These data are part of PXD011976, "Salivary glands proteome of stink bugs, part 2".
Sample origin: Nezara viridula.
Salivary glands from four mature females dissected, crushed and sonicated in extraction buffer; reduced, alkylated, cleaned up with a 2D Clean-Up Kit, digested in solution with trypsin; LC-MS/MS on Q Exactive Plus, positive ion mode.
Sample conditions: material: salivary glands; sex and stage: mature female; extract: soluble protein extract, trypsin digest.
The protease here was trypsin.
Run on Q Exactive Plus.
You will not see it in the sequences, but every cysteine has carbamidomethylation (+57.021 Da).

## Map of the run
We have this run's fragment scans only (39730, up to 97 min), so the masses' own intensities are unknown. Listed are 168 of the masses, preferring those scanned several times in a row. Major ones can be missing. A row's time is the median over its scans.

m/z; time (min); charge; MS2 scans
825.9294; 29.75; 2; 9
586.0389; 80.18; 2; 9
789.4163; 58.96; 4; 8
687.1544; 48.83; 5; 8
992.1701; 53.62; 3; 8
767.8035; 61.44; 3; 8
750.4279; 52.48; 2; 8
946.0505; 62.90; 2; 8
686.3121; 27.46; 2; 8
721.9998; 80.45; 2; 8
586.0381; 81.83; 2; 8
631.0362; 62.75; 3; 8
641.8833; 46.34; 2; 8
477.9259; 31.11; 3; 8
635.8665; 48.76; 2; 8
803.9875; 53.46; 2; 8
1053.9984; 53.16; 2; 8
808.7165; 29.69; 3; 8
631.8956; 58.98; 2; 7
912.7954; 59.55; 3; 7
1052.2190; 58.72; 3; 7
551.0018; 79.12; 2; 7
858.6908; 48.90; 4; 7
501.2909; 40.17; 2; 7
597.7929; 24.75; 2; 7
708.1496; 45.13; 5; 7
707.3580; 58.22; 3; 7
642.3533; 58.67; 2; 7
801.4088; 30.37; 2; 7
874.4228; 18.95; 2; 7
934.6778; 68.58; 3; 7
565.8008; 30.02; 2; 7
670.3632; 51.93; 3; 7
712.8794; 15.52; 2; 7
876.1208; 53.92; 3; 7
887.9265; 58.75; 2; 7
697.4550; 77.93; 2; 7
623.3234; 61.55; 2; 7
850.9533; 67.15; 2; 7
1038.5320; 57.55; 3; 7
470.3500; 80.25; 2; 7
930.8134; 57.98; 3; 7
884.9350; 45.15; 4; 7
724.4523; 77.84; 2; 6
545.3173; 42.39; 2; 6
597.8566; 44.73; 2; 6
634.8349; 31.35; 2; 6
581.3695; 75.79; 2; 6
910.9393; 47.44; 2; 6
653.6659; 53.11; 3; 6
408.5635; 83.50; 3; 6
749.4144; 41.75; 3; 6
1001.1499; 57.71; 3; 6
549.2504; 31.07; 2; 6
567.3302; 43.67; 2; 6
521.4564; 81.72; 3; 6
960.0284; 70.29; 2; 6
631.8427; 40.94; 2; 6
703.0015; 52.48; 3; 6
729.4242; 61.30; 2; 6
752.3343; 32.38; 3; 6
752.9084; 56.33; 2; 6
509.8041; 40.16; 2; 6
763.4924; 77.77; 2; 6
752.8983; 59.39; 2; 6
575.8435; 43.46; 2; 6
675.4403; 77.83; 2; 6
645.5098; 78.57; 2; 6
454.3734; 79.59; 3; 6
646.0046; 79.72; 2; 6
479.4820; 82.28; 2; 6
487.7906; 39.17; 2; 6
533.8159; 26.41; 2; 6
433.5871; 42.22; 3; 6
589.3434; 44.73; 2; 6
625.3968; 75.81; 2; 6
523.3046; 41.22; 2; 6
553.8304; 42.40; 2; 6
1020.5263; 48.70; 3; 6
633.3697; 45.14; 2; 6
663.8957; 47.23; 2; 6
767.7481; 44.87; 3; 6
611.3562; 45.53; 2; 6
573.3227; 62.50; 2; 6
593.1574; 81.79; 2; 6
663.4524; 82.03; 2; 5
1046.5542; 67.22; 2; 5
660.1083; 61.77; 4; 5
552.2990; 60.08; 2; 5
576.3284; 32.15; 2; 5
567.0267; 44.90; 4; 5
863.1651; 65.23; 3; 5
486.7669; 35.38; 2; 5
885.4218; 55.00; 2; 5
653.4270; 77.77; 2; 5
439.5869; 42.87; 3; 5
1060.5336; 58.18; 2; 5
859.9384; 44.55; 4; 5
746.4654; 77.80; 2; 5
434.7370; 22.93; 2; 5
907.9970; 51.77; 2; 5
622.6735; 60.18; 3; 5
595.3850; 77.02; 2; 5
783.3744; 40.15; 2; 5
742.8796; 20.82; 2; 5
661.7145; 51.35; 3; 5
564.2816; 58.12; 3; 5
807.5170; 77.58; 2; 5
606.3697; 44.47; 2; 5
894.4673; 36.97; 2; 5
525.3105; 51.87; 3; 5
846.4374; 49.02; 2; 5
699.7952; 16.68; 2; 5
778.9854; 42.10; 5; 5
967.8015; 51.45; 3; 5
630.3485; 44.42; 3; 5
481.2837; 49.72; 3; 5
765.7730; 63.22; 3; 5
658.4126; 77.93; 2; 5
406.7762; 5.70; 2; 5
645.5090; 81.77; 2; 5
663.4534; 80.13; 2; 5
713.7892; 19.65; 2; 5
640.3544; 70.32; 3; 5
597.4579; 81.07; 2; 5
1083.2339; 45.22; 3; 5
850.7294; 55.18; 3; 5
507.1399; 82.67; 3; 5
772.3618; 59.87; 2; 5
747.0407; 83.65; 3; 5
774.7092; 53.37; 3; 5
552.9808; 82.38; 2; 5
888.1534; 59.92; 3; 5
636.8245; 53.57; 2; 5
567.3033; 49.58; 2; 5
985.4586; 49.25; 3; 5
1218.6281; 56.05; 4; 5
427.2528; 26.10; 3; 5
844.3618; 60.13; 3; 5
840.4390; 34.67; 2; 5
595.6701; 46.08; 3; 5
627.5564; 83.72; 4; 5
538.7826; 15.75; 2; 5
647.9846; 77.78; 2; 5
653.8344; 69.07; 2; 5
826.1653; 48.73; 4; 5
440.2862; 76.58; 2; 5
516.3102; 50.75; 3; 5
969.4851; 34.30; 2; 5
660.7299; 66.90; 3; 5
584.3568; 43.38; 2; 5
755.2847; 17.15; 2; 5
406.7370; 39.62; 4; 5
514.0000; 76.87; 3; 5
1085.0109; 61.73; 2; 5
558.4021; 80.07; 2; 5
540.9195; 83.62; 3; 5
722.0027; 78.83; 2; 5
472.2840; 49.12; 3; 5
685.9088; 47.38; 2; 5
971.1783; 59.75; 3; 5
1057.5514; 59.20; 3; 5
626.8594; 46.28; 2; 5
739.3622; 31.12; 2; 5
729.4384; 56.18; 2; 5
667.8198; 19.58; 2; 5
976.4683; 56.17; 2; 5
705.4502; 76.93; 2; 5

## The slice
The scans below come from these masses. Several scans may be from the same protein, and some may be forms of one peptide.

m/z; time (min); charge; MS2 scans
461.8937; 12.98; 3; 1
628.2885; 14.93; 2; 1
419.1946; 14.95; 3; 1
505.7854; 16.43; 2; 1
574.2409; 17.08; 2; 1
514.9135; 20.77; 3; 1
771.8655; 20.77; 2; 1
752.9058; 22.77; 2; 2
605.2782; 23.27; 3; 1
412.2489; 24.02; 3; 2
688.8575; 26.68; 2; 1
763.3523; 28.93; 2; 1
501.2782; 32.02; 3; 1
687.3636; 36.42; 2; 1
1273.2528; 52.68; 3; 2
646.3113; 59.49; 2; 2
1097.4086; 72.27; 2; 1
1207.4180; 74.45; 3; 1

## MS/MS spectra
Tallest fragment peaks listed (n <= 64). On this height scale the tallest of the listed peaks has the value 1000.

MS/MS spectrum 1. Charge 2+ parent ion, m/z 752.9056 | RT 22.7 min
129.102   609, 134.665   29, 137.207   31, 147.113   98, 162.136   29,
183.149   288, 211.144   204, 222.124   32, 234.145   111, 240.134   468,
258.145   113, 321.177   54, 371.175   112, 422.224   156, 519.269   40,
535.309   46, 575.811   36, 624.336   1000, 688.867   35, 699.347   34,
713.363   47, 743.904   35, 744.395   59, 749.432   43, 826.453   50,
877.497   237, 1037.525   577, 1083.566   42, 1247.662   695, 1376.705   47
Match: KEPICGATIITSSK
Conf.: high, 99%
Source protein: Peptidase S1 domain-containing protein (NEZAVI_LOCUS10967, A0A9P0HGG3)
Peak identities: y(12)^2 624.336 | y(12) 1247.662 | y(1)-H2O 129.102 | y(10) 1037.525 | b(2)-H2O 240.134 | int. PI-CO 183.149 | y(9) 877.497 | int. PI 211.144 | y(4) 422.224 | b(2) 258.145 | int. PIC 371.175 | y(2) 234.145 | y(1) 147.113 | prec-NH3^2 744.395 | y(3) 321.177 | y(13) 1376.705 | y(5) 535.309 | y(7) 749.432 | y(10)^2 519.269 | y(11)^2 575.811 | prec-H2O^2 743.904

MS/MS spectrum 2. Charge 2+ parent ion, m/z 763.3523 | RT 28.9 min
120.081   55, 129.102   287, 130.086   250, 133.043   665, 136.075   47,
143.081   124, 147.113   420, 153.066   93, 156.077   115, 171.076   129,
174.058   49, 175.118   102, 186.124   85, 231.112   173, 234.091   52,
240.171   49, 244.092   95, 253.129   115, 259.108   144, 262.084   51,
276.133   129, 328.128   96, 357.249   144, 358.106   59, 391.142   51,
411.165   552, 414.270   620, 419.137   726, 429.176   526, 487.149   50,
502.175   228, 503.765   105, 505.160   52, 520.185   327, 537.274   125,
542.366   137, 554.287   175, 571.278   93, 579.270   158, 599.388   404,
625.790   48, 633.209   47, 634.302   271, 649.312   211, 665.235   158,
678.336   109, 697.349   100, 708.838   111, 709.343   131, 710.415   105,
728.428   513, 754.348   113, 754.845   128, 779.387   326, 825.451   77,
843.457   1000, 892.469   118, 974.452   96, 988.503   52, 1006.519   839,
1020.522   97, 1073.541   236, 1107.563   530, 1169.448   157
Match: (-17.03)-QFCTYDEGKGPIK
Conf.: high, 99%
Source protein: Peptidase S1 domain-containing protein (NEZAVI_LOCUS10967, A0A9P0HGG3)
Peak identities: y(8) 843.457 | y(9) 1006.519 | b(3) 419.137 | C(cam) immonium 133.043 | y(4) 414.270 | y(10) 1107.563 | y(7) 728.428 | y(1) 147.113 | y(6) 599.388 | b(4) 520.185 | y(1)-H2O 129.102 | y(11)^2 634.302 | y(1)-NH3 130.086 | b(4)-H2O 502.175 | y(10)^2 554.287 | a(2) 231.112 | b(5)-H2O 665.235 | b(10) 1169.448 | b(2) 259.108 | y(3) 357.249 | y(5) 542.366 | prec-NH3^2 754.845 | prec-H2O^2 754.348 | y(9)^2 503.765 | y(7)-H2O 710.415 | int. GK 186.124 | y(8)-H2O 825.451 | F immonium 120.081 | int. CT-CO 234.091 | y(9)-H2O 988.503 | int. CT 262.084 | a(3) 391.142 | y(11)-NH3^2 625.790 | Y immonium 136.075

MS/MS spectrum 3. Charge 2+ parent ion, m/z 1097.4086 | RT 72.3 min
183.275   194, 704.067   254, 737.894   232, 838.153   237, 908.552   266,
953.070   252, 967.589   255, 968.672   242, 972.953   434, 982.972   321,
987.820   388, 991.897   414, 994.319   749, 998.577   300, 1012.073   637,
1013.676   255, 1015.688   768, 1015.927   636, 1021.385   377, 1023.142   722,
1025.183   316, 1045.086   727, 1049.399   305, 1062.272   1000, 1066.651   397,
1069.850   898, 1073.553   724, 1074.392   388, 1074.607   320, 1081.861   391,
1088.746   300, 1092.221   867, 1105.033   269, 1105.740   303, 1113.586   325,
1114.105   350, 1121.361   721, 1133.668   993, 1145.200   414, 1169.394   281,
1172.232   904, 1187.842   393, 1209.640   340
Match: unidentified

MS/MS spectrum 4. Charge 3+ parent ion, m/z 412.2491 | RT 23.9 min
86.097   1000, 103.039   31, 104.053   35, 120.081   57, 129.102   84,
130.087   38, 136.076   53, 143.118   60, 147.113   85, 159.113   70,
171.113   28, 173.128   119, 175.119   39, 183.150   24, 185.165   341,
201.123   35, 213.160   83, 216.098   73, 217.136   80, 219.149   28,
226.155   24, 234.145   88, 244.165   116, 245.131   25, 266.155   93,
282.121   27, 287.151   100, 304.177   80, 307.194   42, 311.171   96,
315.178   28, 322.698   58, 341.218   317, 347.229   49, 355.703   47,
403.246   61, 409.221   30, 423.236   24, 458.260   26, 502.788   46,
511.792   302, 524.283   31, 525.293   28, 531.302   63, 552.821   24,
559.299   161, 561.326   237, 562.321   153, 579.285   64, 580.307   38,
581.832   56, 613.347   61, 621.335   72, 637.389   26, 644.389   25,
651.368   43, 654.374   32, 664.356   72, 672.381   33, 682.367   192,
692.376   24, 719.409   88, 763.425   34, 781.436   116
Match: IVFRPPPSPPK
Conf.: high, 99%
Source protein: Cytochrome c1, heme protein, mitochondrial (NEZAVI_LOCUS8924, A0A9P0HCN0)
Peak identities: L/I immonium 86.097 | a(2) 185.165 | y(3) 341.218 | y(9)^2 511.792 | y(10)^2 561.326 | y(2) 244.165 | y(7) 719.409 | y(1) 147.113 | y(1)-H2O 129.102 | b(2) 213.160 | int. FR 304.177 | int. VFR 403.246 | F immonium 120.081 | y(9)-H2O^2 502.788 | b(5)^2 307.194 | y(1)-NH3 130.087 | y(3)^2 171.113 | y(2)-H2O 226.155

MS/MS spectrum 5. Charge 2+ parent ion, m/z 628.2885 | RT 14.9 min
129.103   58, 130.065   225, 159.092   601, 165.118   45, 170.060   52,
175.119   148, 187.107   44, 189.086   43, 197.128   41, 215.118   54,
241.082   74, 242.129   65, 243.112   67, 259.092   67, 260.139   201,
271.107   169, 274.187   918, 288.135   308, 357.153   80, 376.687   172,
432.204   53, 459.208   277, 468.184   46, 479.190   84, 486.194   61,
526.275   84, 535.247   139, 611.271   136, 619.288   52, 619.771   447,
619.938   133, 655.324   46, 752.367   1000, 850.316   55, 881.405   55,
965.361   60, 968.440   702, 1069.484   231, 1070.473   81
Match: WTSEPEHDVR
Conf.: high, 99%
Source protein: Cytochrome c1, heme protein, mitochondrial (NEZAVI_LOCUS8924, A0A9P0HCN0)
Peak identities: y(6) 752.367 | y(2) 274.187 | y(8) 968.440 | W immonium 159.092 | prec-NH3^2 619.771 | b(2) 288.135 | y(9) 1069.484 | a(2) 260.139 | y(6)^2 376.687 | y(1) 175.119 | y(9)^2 535.247 | int. PEHD 479.190 | y(4) 526.275 | b(3)-H2O 357.153 | b(4)-H2O 486.194 | y(7) 881.405 | y(7)-H2O^2 432.204 | prec-H2O^2 619.288 | y(5) 655.324 | int. TS 189.086

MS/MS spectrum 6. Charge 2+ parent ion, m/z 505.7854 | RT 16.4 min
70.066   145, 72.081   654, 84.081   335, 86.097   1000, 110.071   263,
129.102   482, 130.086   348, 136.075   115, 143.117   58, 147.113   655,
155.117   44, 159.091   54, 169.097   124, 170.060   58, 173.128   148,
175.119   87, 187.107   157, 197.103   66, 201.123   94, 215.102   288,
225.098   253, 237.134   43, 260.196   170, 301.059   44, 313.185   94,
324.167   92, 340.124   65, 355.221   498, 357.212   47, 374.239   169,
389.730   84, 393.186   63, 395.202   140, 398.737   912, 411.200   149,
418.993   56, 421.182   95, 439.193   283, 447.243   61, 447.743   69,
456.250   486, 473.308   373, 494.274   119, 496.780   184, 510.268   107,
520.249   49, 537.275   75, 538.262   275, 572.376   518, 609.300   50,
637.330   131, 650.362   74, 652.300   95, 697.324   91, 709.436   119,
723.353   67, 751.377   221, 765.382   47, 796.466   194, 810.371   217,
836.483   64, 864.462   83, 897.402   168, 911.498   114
Match: VDSHVVNIK
Conf.: high, 99%
Source protein: Peptidase S1 domain-containing protein (NEZAVI_LOCUS10967, A0A9P0HGG3)
Peak identities: L/I immonium 86.097 | y(7)^2 398.737 | y(1) 147.113 | V immonium 72.081 | y(5) 572.376 | y(6)^2 355.221 | y(8)^2 456.250 | y(1)-H2O 129.102 | y(4) 473.308 | y(1)-NH3 130.086 | K-NH3 immonium 84.081 | b(2) 215.102 | b(4) 439.193 | b(5) 538.262 | H immonium 110.071 | int. SH 225.098 | b(7) 751.377 | y(7) 796.466 | prec-H2O^2 496.780 | y(2) 260.196 | y(3) 374.239 | a(2) 187.107 | a(4) 411.200 | b(6) 637.330 | y(6) 709.436 | y(8) 911.498 | a(5) 510.268 | b(4)-H2O 421.182 | int. VVN 313.185 | int. SHV 324.167 | y(7)-H2O^2 389.730 | b(8) 864.462 | y(8)-H2O^2 13C 447.743 | int. SH-CO 197.103 | int. DSH 340.124 | y(8)-H2O^2 447.243 | b(5)-H2O 520.249 | y(3)-NH3 357.212 | int. HV 237.134
Probably co-isolated: LSSNDVGYR (2+), giving y(1) 175.119 | b(2) 201.123 | y(3) 395.202 | y(4) 494.274 | y(5) 609.300 | y(7) 810.371 | y(8) 897.402

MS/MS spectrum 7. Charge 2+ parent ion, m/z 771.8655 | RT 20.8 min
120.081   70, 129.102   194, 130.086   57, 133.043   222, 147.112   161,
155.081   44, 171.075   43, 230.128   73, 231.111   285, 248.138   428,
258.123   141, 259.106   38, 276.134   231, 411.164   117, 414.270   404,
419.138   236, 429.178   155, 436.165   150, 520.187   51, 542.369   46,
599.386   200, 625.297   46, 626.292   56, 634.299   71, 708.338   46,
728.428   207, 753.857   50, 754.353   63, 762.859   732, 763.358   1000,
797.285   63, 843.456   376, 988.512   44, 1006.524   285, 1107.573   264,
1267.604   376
Against scan 2, the neutral mass is about 17.03 Da heavier. Recurring here: that scan's y(4), y(5), y(6), y(7), y(8), y(9), y(10) and y(11)^2. Shifted by that mass: scan 2's b(2) to 276.134, b(3) to 436.165.
Match: QFCTYDEGKGPIK
Conf.: high, 99%
Source protein: Peptidase S1 domain-containing protein (NEZAVI_LOCUS10967, A0A9P0HGG3)
Peak identities: prec-NH3^2 763.358 | prec-H2O^2 762.859 | a(2) 248.138 | y(4) 414.270 | y(8) 843.456 | y(11) 1267.604 | y(9) 1006.524 | y(10) 1107.573 | b(3)-NH3 419.138 | b(2) 276.134 | C(cam) immonium 133.043 | y(7) 728.428 | y(6) 599.386 | y(1)-H2O 129.102 | y(1) 147.112 | b(3) 436.165 | b(2)-H2O 258.123 | y(11)^2 634.299 | F immonium 120.081 | b(6)-H2O 797.285 | y(1)-NH3 130.086 | b(4)-NH3 520.187 | y(5) 542.369 | y(11)-H2O^2 625.297 | int. GP 155.081 | y(9)-H2O 988.512 | b(2)-NH3 259.106

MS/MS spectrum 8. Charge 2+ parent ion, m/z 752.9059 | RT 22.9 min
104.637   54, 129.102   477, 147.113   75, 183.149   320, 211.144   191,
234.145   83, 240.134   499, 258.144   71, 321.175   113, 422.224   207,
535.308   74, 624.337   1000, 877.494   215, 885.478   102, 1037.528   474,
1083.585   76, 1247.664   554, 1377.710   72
The same precursor as scan 1 and at about the same time. The peaks in common include scan 1's y(2), y(3), y(4), y(5), y(9), y(10), y(12) and y(12)^2.
Match: KEPICGATIITSSK
Conf.: high, 99%
Source protein: Peptidase S1 domain-containing protein (NEZAVI_LOCUS10967, A0A9P0HGG3)
Peak identities: y(12)^2 624.337 | y(12) 1247.664 | b(2)-H2O 240.134 | y(1)-H2O 129.102 | y(10) 1037.528 | int. PI-CO 183.149 | y(9) 877.494 | y(4) 422.224 | int. PI 211.144 | y(3) 321.175 | y(2) 234.145 | b(10) 1083.585 | y(1) 147.113 | y(5) 535.308 | b(2) 258.144

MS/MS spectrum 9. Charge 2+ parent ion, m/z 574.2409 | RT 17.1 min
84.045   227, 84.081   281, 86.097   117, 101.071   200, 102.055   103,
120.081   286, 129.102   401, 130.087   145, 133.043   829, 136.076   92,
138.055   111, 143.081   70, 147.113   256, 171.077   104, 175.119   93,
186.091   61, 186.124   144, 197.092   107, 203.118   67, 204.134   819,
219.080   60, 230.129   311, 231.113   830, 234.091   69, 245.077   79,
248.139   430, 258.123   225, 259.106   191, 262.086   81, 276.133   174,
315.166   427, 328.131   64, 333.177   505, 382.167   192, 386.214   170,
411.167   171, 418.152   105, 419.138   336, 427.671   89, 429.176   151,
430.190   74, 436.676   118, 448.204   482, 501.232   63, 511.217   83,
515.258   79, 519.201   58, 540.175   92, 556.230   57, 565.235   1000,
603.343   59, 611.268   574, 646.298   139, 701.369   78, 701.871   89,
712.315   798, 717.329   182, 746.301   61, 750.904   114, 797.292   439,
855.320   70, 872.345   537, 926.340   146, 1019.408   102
Relative to scan 7, this peptide measures about 395.25 Da lighter. Shared peaks include scan 7's b(2) and y(1). Shifted by that mass: that scan's y(6) to 204.134 (y(2) here), y(7) to 333.177 (y(3) here), y(8) to 448.204 (y(4) here), y(9) to 611.268 (y(5) here), y(10) to 712.315 (y(6) here).
Match: QFCTYDEGK
Conf.: high, 99%
Source protein: Peptidase S1 domain-containing protein (NEZAVI_LOCUS10967, A0A9P0HGG3)
Peak identities: prec-H2O^2 565.235 | C(cam) immonium 133.043 | y(2) 204.134 | y(6) 712.315 | y(5) 611.268 | y(7) 872.345 | y(3) 333.177 | y(4) 448.204 | b(6)-H2O 797.292 | a(2) 248.139 | y(3)-H2O 315.166 | y(1)-H2O 129.102 | b(3)-NH3 419.138 | F immonium 120.081 | K-NH3 immonium 84.081 | y(1) 147.113 | E-H2O immonium 84.045 | b(2)-H2O 258.123 | a(1) 101.071 | b(2)-NH3 259.106 | b(2) 276.133 | b(7)-H2O 926.340 | y(1)-NH3 130.087 | y(2)-H2O 186.124 | y(7)^2 436.676 | b(3)-H2O 418.152 | E immonium 102.055 | y(8) 1019.408 | int. CTYD 540.175 | Y immonium 136.076 | y(7)-H2O^2 427.671 | int. CT 262.086 | int. DE 245.077 | y(4)-H2O 430.190 | y(7)-NH3 855.320 | int. CT-CO 234.091 | b(4)-H2O 519.201

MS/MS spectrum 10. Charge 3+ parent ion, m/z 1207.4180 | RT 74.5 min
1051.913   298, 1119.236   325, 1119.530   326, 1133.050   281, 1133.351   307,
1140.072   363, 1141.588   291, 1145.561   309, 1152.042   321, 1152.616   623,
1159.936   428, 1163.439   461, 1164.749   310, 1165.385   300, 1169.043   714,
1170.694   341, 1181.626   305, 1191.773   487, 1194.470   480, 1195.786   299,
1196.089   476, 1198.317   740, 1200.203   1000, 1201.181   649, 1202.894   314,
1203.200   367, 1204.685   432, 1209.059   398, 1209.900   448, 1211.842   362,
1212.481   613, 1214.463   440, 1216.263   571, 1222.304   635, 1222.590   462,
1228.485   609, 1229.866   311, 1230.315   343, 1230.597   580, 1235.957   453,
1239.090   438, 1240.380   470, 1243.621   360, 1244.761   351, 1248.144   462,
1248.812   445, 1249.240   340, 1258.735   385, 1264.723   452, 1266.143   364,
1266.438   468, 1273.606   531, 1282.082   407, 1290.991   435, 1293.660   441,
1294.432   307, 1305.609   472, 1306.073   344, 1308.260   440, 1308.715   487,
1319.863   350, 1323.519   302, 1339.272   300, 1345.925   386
Match: unassigned

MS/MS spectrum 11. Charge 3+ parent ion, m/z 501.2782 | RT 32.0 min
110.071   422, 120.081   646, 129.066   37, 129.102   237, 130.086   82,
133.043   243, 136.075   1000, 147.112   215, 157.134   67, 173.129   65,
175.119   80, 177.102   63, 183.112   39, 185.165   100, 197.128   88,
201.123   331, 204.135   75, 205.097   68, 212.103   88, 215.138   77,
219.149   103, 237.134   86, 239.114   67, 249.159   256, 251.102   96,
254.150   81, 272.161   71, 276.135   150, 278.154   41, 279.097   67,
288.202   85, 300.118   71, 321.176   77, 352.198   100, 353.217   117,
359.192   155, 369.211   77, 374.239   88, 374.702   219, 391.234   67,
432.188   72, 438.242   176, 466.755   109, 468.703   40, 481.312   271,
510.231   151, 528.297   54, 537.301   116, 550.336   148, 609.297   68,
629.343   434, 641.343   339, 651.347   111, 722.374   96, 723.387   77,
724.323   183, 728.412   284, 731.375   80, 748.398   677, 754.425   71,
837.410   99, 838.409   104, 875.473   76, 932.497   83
Match: KVGPVCLPNYGLGK
Conf.: high, 99%
Source protein: Peptidase S1 domain-containing protein (NEZAVI_LOCUS10967, A0A9P0HGG3)
Peak identities: Y immonium 136.075 | y(7) 748.398 | b(6) 641.343 | b(5) 481.312 | C(cam) immonium 133.043 | y(1)-H2O 129.102 | y(7)^2 374.702 | y(1) 147.112 | int. VGPV 353.217 | y(5) 537.301 | y(6) 651.347 | y(4) 374.239 | y(1)-NH3 130.086 | int. VGP 254.150 | y(7)-NH3 731.375 | b(6)^2 321.176 | y(2) 204.135 | int. PNYG 432.188 | b(7) 754.425 | b(4)-NH3^2 183.112

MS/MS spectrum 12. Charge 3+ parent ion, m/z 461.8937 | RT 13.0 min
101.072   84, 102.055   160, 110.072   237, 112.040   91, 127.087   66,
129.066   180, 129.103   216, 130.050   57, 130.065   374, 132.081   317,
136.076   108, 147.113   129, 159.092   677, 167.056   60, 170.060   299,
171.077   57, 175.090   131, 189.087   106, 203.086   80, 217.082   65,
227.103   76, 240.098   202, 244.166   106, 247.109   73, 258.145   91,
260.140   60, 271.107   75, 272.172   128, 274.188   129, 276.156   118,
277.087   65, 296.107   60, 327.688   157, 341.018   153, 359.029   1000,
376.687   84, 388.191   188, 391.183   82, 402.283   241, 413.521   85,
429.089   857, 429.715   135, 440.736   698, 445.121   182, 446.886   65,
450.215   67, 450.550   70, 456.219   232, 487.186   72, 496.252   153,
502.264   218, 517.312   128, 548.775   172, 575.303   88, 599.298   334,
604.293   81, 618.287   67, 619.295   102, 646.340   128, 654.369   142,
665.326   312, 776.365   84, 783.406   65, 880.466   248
Relative to scan 5, this peptide measures about 128.10 Da heavier. Moved by the same mass, divided by the ion's charge: that scan's y(2) to 402.283 (y(3) here), y(4) to 654.369 (y(5) here), y(5) to 783.406 (y(6) here), y(6) to 880.466 (y(7) here), y(6)^2 to 440.736 (y(7)^2 here).
Match: WTSEPEHDVRK
Conf.: high, 99%
Source protein: Cytochrome c1, heme protein, mitochondrial (NEZAVI_LOCUS8924, A0A9P0HCN0)
Peak identities: y(7)^2 440.736 | W immonium 159.092 | y(10)^2 599.298 | y(7) 880.466 | y(3) 402.283 | H immonium 110.072 | prec-NH3^3 456.219 | y(1)-H2O 129.103 | y(9)^2 548.775 | E immonium 102.055 | y(5)^2 327.688 | y(8)-H2O^2 496.252 | y(5) 654.369 | y(1) 147.113 | y(4) 517.312 | y(6) 783.406 | a(2) 260.140

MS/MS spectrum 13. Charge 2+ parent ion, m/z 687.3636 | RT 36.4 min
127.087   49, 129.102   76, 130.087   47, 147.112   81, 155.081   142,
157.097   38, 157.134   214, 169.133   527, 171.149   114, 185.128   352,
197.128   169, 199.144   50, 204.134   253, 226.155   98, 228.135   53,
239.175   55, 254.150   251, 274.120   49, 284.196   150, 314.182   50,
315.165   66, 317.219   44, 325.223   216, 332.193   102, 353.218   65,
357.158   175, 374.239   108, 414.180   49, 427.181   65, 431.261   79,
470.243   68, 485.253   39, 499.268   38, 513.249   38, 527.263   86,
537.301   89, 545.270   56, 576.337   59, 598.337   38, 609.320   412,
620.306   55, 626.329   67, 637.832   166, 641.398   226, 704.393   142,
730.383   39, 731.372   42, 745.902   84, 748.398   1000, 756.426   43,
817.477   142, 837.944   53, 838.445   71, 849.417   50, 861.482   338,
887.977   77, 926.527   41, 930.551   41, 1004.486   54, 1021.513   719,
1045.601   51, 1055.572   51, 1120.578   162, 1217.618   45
Compared with scan 11, this peptide measures about 128.10 Da lighter. The peaks in common include that scan's y(1), y(2), y(4), y(5) and y(7). Moved by the same mass: that scan's b(5) to 353.218 (b(4) here), b(6) to 513.249 (b(5) here), b(7) to 626.329 (b(6) here).
Match: VGPVCLPNYGLGK
Conf.: high, 99%
Source protein: Peptidase S1 domain-containing protein (NEZAVI_LOCUS10967, A0A9P0HGG3)
Peak identities: y(7) 748.398 | y(9) 1021.513 | int. PV-CO 169.133 | y(11)^2 609.320 | y(8) 861.482 | y(2) 204.134 | b(3) 254.150 | a(4) 325.223 | int. PVC 357.158 | int. PV 197.128 | y(12)^2 637.832 | y(10) 1120.578 | int. GP 155.081 | y(4) 374.239 | a(3) 226.155 | y(5) 537.301 | y(1) 147.112 | a(2) 129.102 | int. PVCL 470.243 | b(6) 626.329 | b(4) 353.218 | int. PNYGL 545.270 | y(9)-NH3 1004.486 | int. GLG 228.135 | int. GP-CO 127.087 | int. GPVC 414.180 | int. CL 274.120 | y(1)-NH3 130.087 | y(3) 317.219 | y(7)-NH3 731.372 | a(5) 485.253 | b(5) 513.249 | a(6) 598.337 | b(2) 157.097

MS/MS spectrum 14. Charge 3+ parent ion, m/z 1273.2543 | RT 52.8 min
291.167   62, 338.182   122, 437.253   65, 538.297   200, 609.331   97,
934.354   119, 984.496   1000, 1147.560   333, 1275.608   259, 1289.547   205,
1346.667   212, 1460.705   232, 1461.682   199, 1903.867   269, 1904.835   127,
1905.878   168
Match: ATTCPCGWINQPTTNVIGGDDVNAQYPFMATVYR
Conf.: fairly high, 90%
Source protein: Peptidase S1 domain-containing protein (NEZAVI_LOCUS10967, A0A9P0HGG3)
Peak identities: y(8) 984.496 | y(9) 1147.560 | y(17) 1903.867 | y(10) 1275.608 | y(12) 1460.705 | y(11) 1346.667 | b(11) 1289.547 | y(4) 538.297 | y(2) 338.182 | b(8) 934.354 | y(5) 609.331 | y(3) 437.253

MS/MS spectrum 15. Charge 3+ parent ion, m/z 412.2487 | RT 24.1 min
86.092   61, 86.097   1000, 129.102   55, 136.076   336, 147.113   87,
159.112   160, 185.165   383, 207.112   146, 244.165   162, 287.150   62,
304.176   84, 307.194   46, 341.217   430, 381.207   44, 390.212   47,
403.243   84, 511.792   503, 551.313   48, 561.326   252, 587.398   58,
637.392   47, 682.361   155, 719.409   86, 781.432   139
Same precursor as scan 4 and at about the same time. Shared peaks include that scan's b(5)^2, y(1), y(2), y(3), y(7), y(9)^2 and y(10)^2.
Match: IVFRPPPSPPK
Conf.: high, 99%
Source protein: Cytochrome c1, heme protein, mitochondrial (NEZAVI_LOCUS8924, A0A9P0HCN0)
Peak identities: L/I immonium 86.097 | y(9)^2 511.792 | y(3) 341.217 | a(2) 185.165 | y(10)^2 561.326 | y(2) 244.165 | y(1) 147.113 | y(7) 719.409 | int. FR 304.176 | int. VFR 403.243 | y(1)-H2O 129.102 | b(5)^2 307.194

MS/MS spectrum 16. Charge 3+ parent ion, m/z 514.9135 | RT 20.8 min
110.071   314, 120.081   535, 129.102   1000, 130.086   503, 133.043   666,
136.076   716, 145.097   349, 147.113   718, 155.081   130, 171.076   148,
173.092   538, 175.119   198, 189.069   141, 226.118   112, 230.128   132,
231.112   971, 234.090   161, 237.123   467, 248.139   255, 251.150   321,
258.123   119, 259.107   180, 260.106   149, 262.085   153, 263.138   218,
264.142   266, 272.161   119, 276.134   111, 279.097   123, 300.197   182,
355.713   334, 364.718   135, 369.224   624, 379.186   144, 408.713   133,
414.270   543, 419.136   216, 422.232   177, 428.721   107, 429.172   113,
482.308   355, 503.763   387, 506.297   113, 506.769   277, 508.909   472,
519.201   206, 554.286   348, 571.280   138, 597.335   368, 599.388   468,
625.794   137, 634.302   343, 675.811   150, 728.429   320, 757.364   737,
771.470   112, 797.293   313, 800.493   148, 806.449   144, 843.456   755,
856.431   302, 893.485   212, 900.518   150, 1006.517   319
The same neutral mass as scan 7, in a different charge state and at about the same time. Recurring here: that scan's b(2), y(1), y(4), y(6), y(7), y(8), y(9) and y(11)^2.
Match: QFCTYDEGKGPIK
Conf.: high, 99%
Source protein: Peptidase S1 domain-containing protein (NEZAVI_LOCUS10967, A0A9P0HGG3)
Peak identities: y(1)-H2O 129.102 | y(8) 843.456 | y(1) 147.113 | Y immonium 136.076 | C(cam) immonium 133.043 | y(4) 414.270 | F immonium 120.081 | y(1)-NH3 130.086 | prec-H2O^3 508.909 | y(6) 599.388 | y(9)^2 503.763 | y(10)^2 554.286 | y(11)^2 634.302 | y(7)-H2O^2 355.713 | y(7) 728.429 | y(9) 1006.517 | b(6)-H2O 797.293 | a(2) 248.139 | b(3)-NH3 419.136 | b(4)-H2O 519.201 | y(6)^2 300.197 | b(2)-NH3 259.107 | y(8)^2 422.232 | int. CT-CO 234.090 | int. CT 262.085 | y(11)-NH3^2 625.794 | y(7)^2 364.718 | int. GP 155.081 | int. YD 279.097 | b(2)-H2O 258.123 | b(2) 276.134
Probably co-isolated: TAVCDIPPR (2+), giving b(2) 173.092 | y(1) 175.119 | b(3) 272.161 | y(3) 369.224 | y(4) 482.308 | y(5) 597.335 | y(6) 757.364 | y(7) 856.431

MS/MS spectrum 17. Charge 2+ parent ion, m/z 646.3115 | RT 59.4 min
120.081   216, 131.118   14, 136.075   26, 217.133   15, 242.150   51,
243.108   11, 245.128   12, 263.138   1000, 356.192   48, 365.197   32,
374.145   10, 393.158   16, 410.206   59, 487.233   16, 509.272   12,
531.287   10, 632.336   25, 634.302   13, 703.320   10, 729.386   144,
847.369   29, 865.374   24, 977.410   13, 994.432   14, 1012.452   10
Match: unassigned

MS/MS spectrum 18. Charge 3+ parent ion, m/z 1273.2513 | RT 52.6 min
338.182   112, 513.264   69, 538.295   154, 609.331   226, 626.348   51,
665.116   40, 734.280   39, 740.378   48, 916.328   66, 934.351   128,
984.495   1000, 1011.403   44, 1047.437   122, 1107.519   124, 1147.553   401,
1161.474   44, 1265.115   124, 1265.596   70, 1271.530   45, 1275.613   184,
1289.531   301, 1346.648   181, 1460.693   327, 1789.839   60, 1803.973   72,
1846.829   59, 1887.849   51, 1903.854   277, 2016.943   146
The same precursor as scan 14 and at about the same time. Recurring here: scan 14's y(4), y(5), y(8), y(9), y(10), y(11), y(12) and y(17).
Match: ATTCPCGWINQPTTNVIGGDDVNAQYPFMATVYR
Conf.: high, 99%
Source protein: Peptidase S1 domain-containing protein (NEZAVI_LOCUS10967, A0A9P0HGG3)
Peak identities: y(8) 984.495 | y(9) 1147.553 | y(12) 1460.693 | b(11) 1289.531 | y(17) 1903.854 | y(5) 609.331 | y(10) 1275.613 | y(11) 1346.648 | y(4) 538.295 | y(18) 2016.943 | b(8) 934.351 | y(23)^2 1265.115 | b(9) 1047.437 | y(2) 338.182 | int. PTTNV 513.264 | b(8)-H2O 916.328 | y(16) 1846.829 | int. PTTNVI 626.348 | y(6) 740.378 | b(11)-H2O 1271.530 | b(10) 1161.474

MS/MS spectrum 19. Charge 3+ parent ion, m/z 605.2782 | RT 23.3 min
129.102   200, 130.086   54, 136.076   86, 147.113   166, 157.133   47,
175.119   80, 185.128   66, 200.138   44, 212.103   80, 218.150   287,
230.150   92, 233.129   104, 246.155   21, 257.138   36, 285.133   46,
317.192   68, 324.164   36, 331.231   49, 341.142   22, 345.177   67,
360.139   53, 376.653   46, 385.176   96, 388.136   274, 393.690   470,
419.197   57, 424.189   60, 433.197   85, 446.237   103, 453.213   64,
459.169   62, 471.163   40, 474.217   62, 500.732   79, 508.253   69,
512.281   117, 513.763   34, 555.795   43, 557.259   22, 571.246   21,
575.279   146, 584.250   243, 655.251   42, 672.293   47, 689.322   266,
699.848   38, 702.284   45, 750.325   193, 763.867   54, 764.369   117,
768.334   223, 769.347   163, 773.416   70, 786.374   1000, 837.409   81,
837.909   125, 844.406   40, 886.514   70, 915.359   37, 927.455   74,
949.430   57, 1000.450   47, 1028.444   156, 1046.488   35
Match: LSDHMPSPYPNEEAAR
Conf.: high, 99%
Source protein: Cytochrome c1, heme protein, mitochondrial (NEZAVI_LOCUS8924, A0A9P0HCN0)
Peak identities: y(7) 786.374 | y(7)^2 393.690 | y(6) 689.322 | b(5) 584.250 | b(7) 768.334 | b(7)-H2O 750.325 | y(7)-NH3 769.347 | b(9) 1028.444 | y(5) 575.279 | y(4) 446.237 | y(7)-NH3^2 385.176 | Y immonium 136.076 | b(8)^2 433.197 | int. PN 212.103 | y(1) 175.119 | y(3) 317.192 | b(4) 453.213 | b(8)-H2O^2 424.189 | y(8) 949.430 | y(6)-NH3 672.293 | a(9) 1000.450 | int. SDHM 471.163 | y(9) 1046.488 | int. PNE 341.142 | y(2) 246.155

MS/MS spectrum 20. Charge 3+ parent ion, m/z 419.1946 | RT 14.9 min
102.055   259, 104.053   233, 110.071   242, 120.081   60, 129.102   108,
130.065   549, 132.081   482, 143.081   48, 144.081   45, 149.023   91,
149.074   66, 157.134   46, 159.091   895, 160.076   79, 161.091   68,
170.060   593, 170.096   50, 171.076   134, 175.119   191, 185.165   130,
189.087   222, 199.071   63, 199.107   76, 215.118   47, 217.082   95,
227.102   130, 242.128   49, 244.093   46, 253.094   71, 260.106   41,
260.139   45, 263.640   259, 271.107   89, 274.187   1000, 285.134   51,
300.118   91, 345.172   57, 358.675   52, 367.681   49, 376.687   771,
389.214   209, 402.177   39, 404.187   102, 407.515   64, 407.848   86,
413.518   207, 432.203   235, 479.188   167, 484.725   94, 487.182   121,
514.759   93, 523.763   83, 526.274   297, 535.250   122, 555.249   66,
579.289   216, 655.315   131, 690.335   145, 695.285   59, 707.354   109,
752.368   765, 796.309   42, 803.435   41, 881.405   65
The same neutral mass as scan 5, at another charge and at about the same time. The peaks in common include that scan's y(1), y(2), y(4), y(5), y(6), y(6)^2, y(7) and y(9)^2.
Match: WTSEPEHDVR
Conf.: high, 99%
Source protein: Cytochrome c1, heme protein, mitochondrial (NEZAVI_LOCUS8924, A0A9P0HCN0)
Peak identities: y(2) 274.187 | W immonium 159.091 | y(6)^2 376.687 | y(6) 752.368 | y(4) 526.274 | y(4)^2 263.640 | E immonium 102.055 | H immonium 110.071 | y(7)-H2O^2 432.203 | int. TS 189.087 | y(3) 389.214 | prec-NH3^3 413.518 | y(1) 175.119 | int. PEHD 479.188 | int. TS-H2O 171.076 | y(5) 655.315 | int. EP 227.102 | y(9)^2 535.250 | int. SE 217.082 | y(8)^2 484.725 | int. EP-CO 199.107 | int. HD 253.094 | int. TS-CO 161.091 | y(7) 881.405 | int. SE-H2O 199.071 | y(6)-H2O^2 367.681 | a(2) 260.139

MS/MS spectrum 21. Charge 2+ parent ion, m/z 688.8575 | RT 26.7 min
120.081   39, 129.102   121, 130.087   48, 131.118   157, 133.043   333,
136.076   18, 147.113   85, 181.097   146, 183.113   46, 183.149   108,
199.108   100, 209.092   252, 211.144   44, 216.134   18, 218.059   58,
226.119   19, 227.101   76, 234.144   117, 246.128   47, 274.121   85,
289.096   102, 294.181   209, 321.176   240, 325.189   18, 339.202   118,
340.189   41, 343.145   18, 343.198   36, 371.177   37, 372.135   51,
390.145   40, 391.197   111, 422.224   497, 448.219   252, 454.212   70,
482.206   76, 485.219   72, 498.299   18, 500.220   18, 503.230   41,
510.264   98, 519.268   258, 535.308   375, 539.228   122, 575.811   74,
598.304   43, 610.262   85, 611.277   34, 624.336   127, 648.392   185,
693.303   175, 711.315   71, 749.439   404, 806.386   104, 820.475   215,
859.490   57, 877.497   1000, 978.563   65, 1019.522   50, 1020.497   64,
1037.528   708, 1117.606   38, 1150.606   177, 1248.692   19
Against scan 1, the neutral mass is about 128.10 Da lighter. The peaks in common include that scan's y(4), y(5), y(7), y(9), y(10), y(10)^2, y(11)^2 and y(12)^2.
Match: EPICGATIITSSK
Conf.: high, 99%
Source protein: Peptidase S1 domain-containing protein (NEZAVI_LOCUS10967, A0A9P0HGG3)
Peak identities: y(9) 877.497 | y(10) 1037.528 | y(4) 422.224 | y(7) 749.439 | y(5) 535.308 | C(cam) immonium 133.043 | y(10)^2 519.268 | b(2)-H2O 209.092 | y(3) 321.176 | y(8) 820.475 | y(6) 648.392 | y(11) 1150.606 | y(12)^2 624.336 | b(5)-H2O 539.228 | y(1)-H2O 129.102 | y(2) 234.144 | int. PI-CO 183.149 | int. CGA 289.096 | a(2) 199.108 | y(10)-H2O^2 510.264 | int. IC 274.121 | y(1) 147.113 | b(6)-H2O 610.262 | b(2) 227.101 | b(4)-H2O 482.206 | y(11)^2 575.811 | b(7)-H2O 711.315 | y(10)-NH3 1020.497 | int. CG 218.059 | y(9)-H2O 859.490 | y(10)-H2O 1019.522 | y(1)-NH3 130.087 | int. IC-CO 246.128 | int. PI 211.144 | b(3) 340.189 | int. CGAT 390.145 | int. GATI 343.198 | y(2)-H2O 216.134 | b(4) 500.220

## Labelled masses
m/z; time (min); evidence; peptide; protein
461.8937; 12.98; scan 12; WTSEPEHDVRK; Cytochrome c1, heme protein, mitochondrial (A0A9P0HCN0)
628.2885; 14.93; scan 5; WTSEPEHDVR; Cytochrome c1, heme protein, mitochondrial (A0A9P0HCN0)
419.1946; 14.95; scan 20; WTSEPEHDVR; Cytochrome c1, heme protein, mitochondrial (A0A9P0HCN0)
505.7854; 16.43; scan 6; VDSHVVNIK; Peptidase S1 domain-containing protein (A0A9P0HGG3)
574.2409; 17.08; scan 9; QFCTYDEGK; Peptidase S1 domain-containing protein (A0A9P0HGG3)
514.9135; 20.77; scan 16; QFCTYDEGKGPIK; Peptidase S1 domain-containing protein (A0A9P0HGG3)
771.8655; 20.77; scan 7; QFCTYDEGKGPIK; Peptidase S1 domain-containing protein (A0A9P0HGG3)
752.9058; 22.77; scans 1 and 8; KEPICGATIITSSK; Peptidase S1 domain-containing protein (A0A9P0HGG3)
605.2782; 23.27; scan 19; LSDHMPSPYPNEEAAR; Cytochrome c1, heme protein, mitochondrial (A0A9P0HCN0)
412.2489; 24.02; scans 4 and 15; IVFRPPPSPPK; Cytochrome c1, heme protein, mitochondrial (A0A9P0HCN0)
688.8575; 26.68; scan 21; EPICGATIITSSK; Peptidase S1 domain-containing protein (A0A9P0HGG3)
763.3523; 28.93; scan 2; (-17.03)-QFCTYDEGKGPIK; Peptidase S1 domain-containing protein (A0A9P0HGG3)
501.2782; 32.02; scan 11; KVGPVCLPNYGLGK; Peptidase S1 domain-containing protein (A0A9P0HGG3)
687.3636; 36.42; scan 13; VGPVCLPNYGLGK; Peptidase S1 domain-containing protein (A0A9P0HGG3)
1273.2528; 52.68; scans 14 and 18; ATTCPCGWINQPTTNVIGGDDVNAQYPFMATVYR; Peptidase S1 domain-containing protein (A0A9P0HGG3)
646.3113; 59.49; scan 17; unassigned; -
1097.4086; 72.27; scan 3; unassigned; -
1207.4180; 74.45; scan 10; unassigned; -

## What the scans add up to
- Scans 1, 2, 6, 7, 8, 9, 11, 13, 14, 16, 18 and 21: 8 peptides of Peptidase S1 domain-containing protein (NEZAVI_LOCUS10967, A0A9P0HGG3). These scans cover residues 24-57, 63-76, 142-155, 181-189 and 203-215 of its 276 residues.
- Scans 4, 5, 12, 15, 19 and 20: 4 peptides of Cytochrome c1, heme protein, mitochondrial (NEZAVI_LOCUS8924, A0A9P0HCN0). These scans cover residues 152-167, 257-267 and 300-310 of its 311 residues.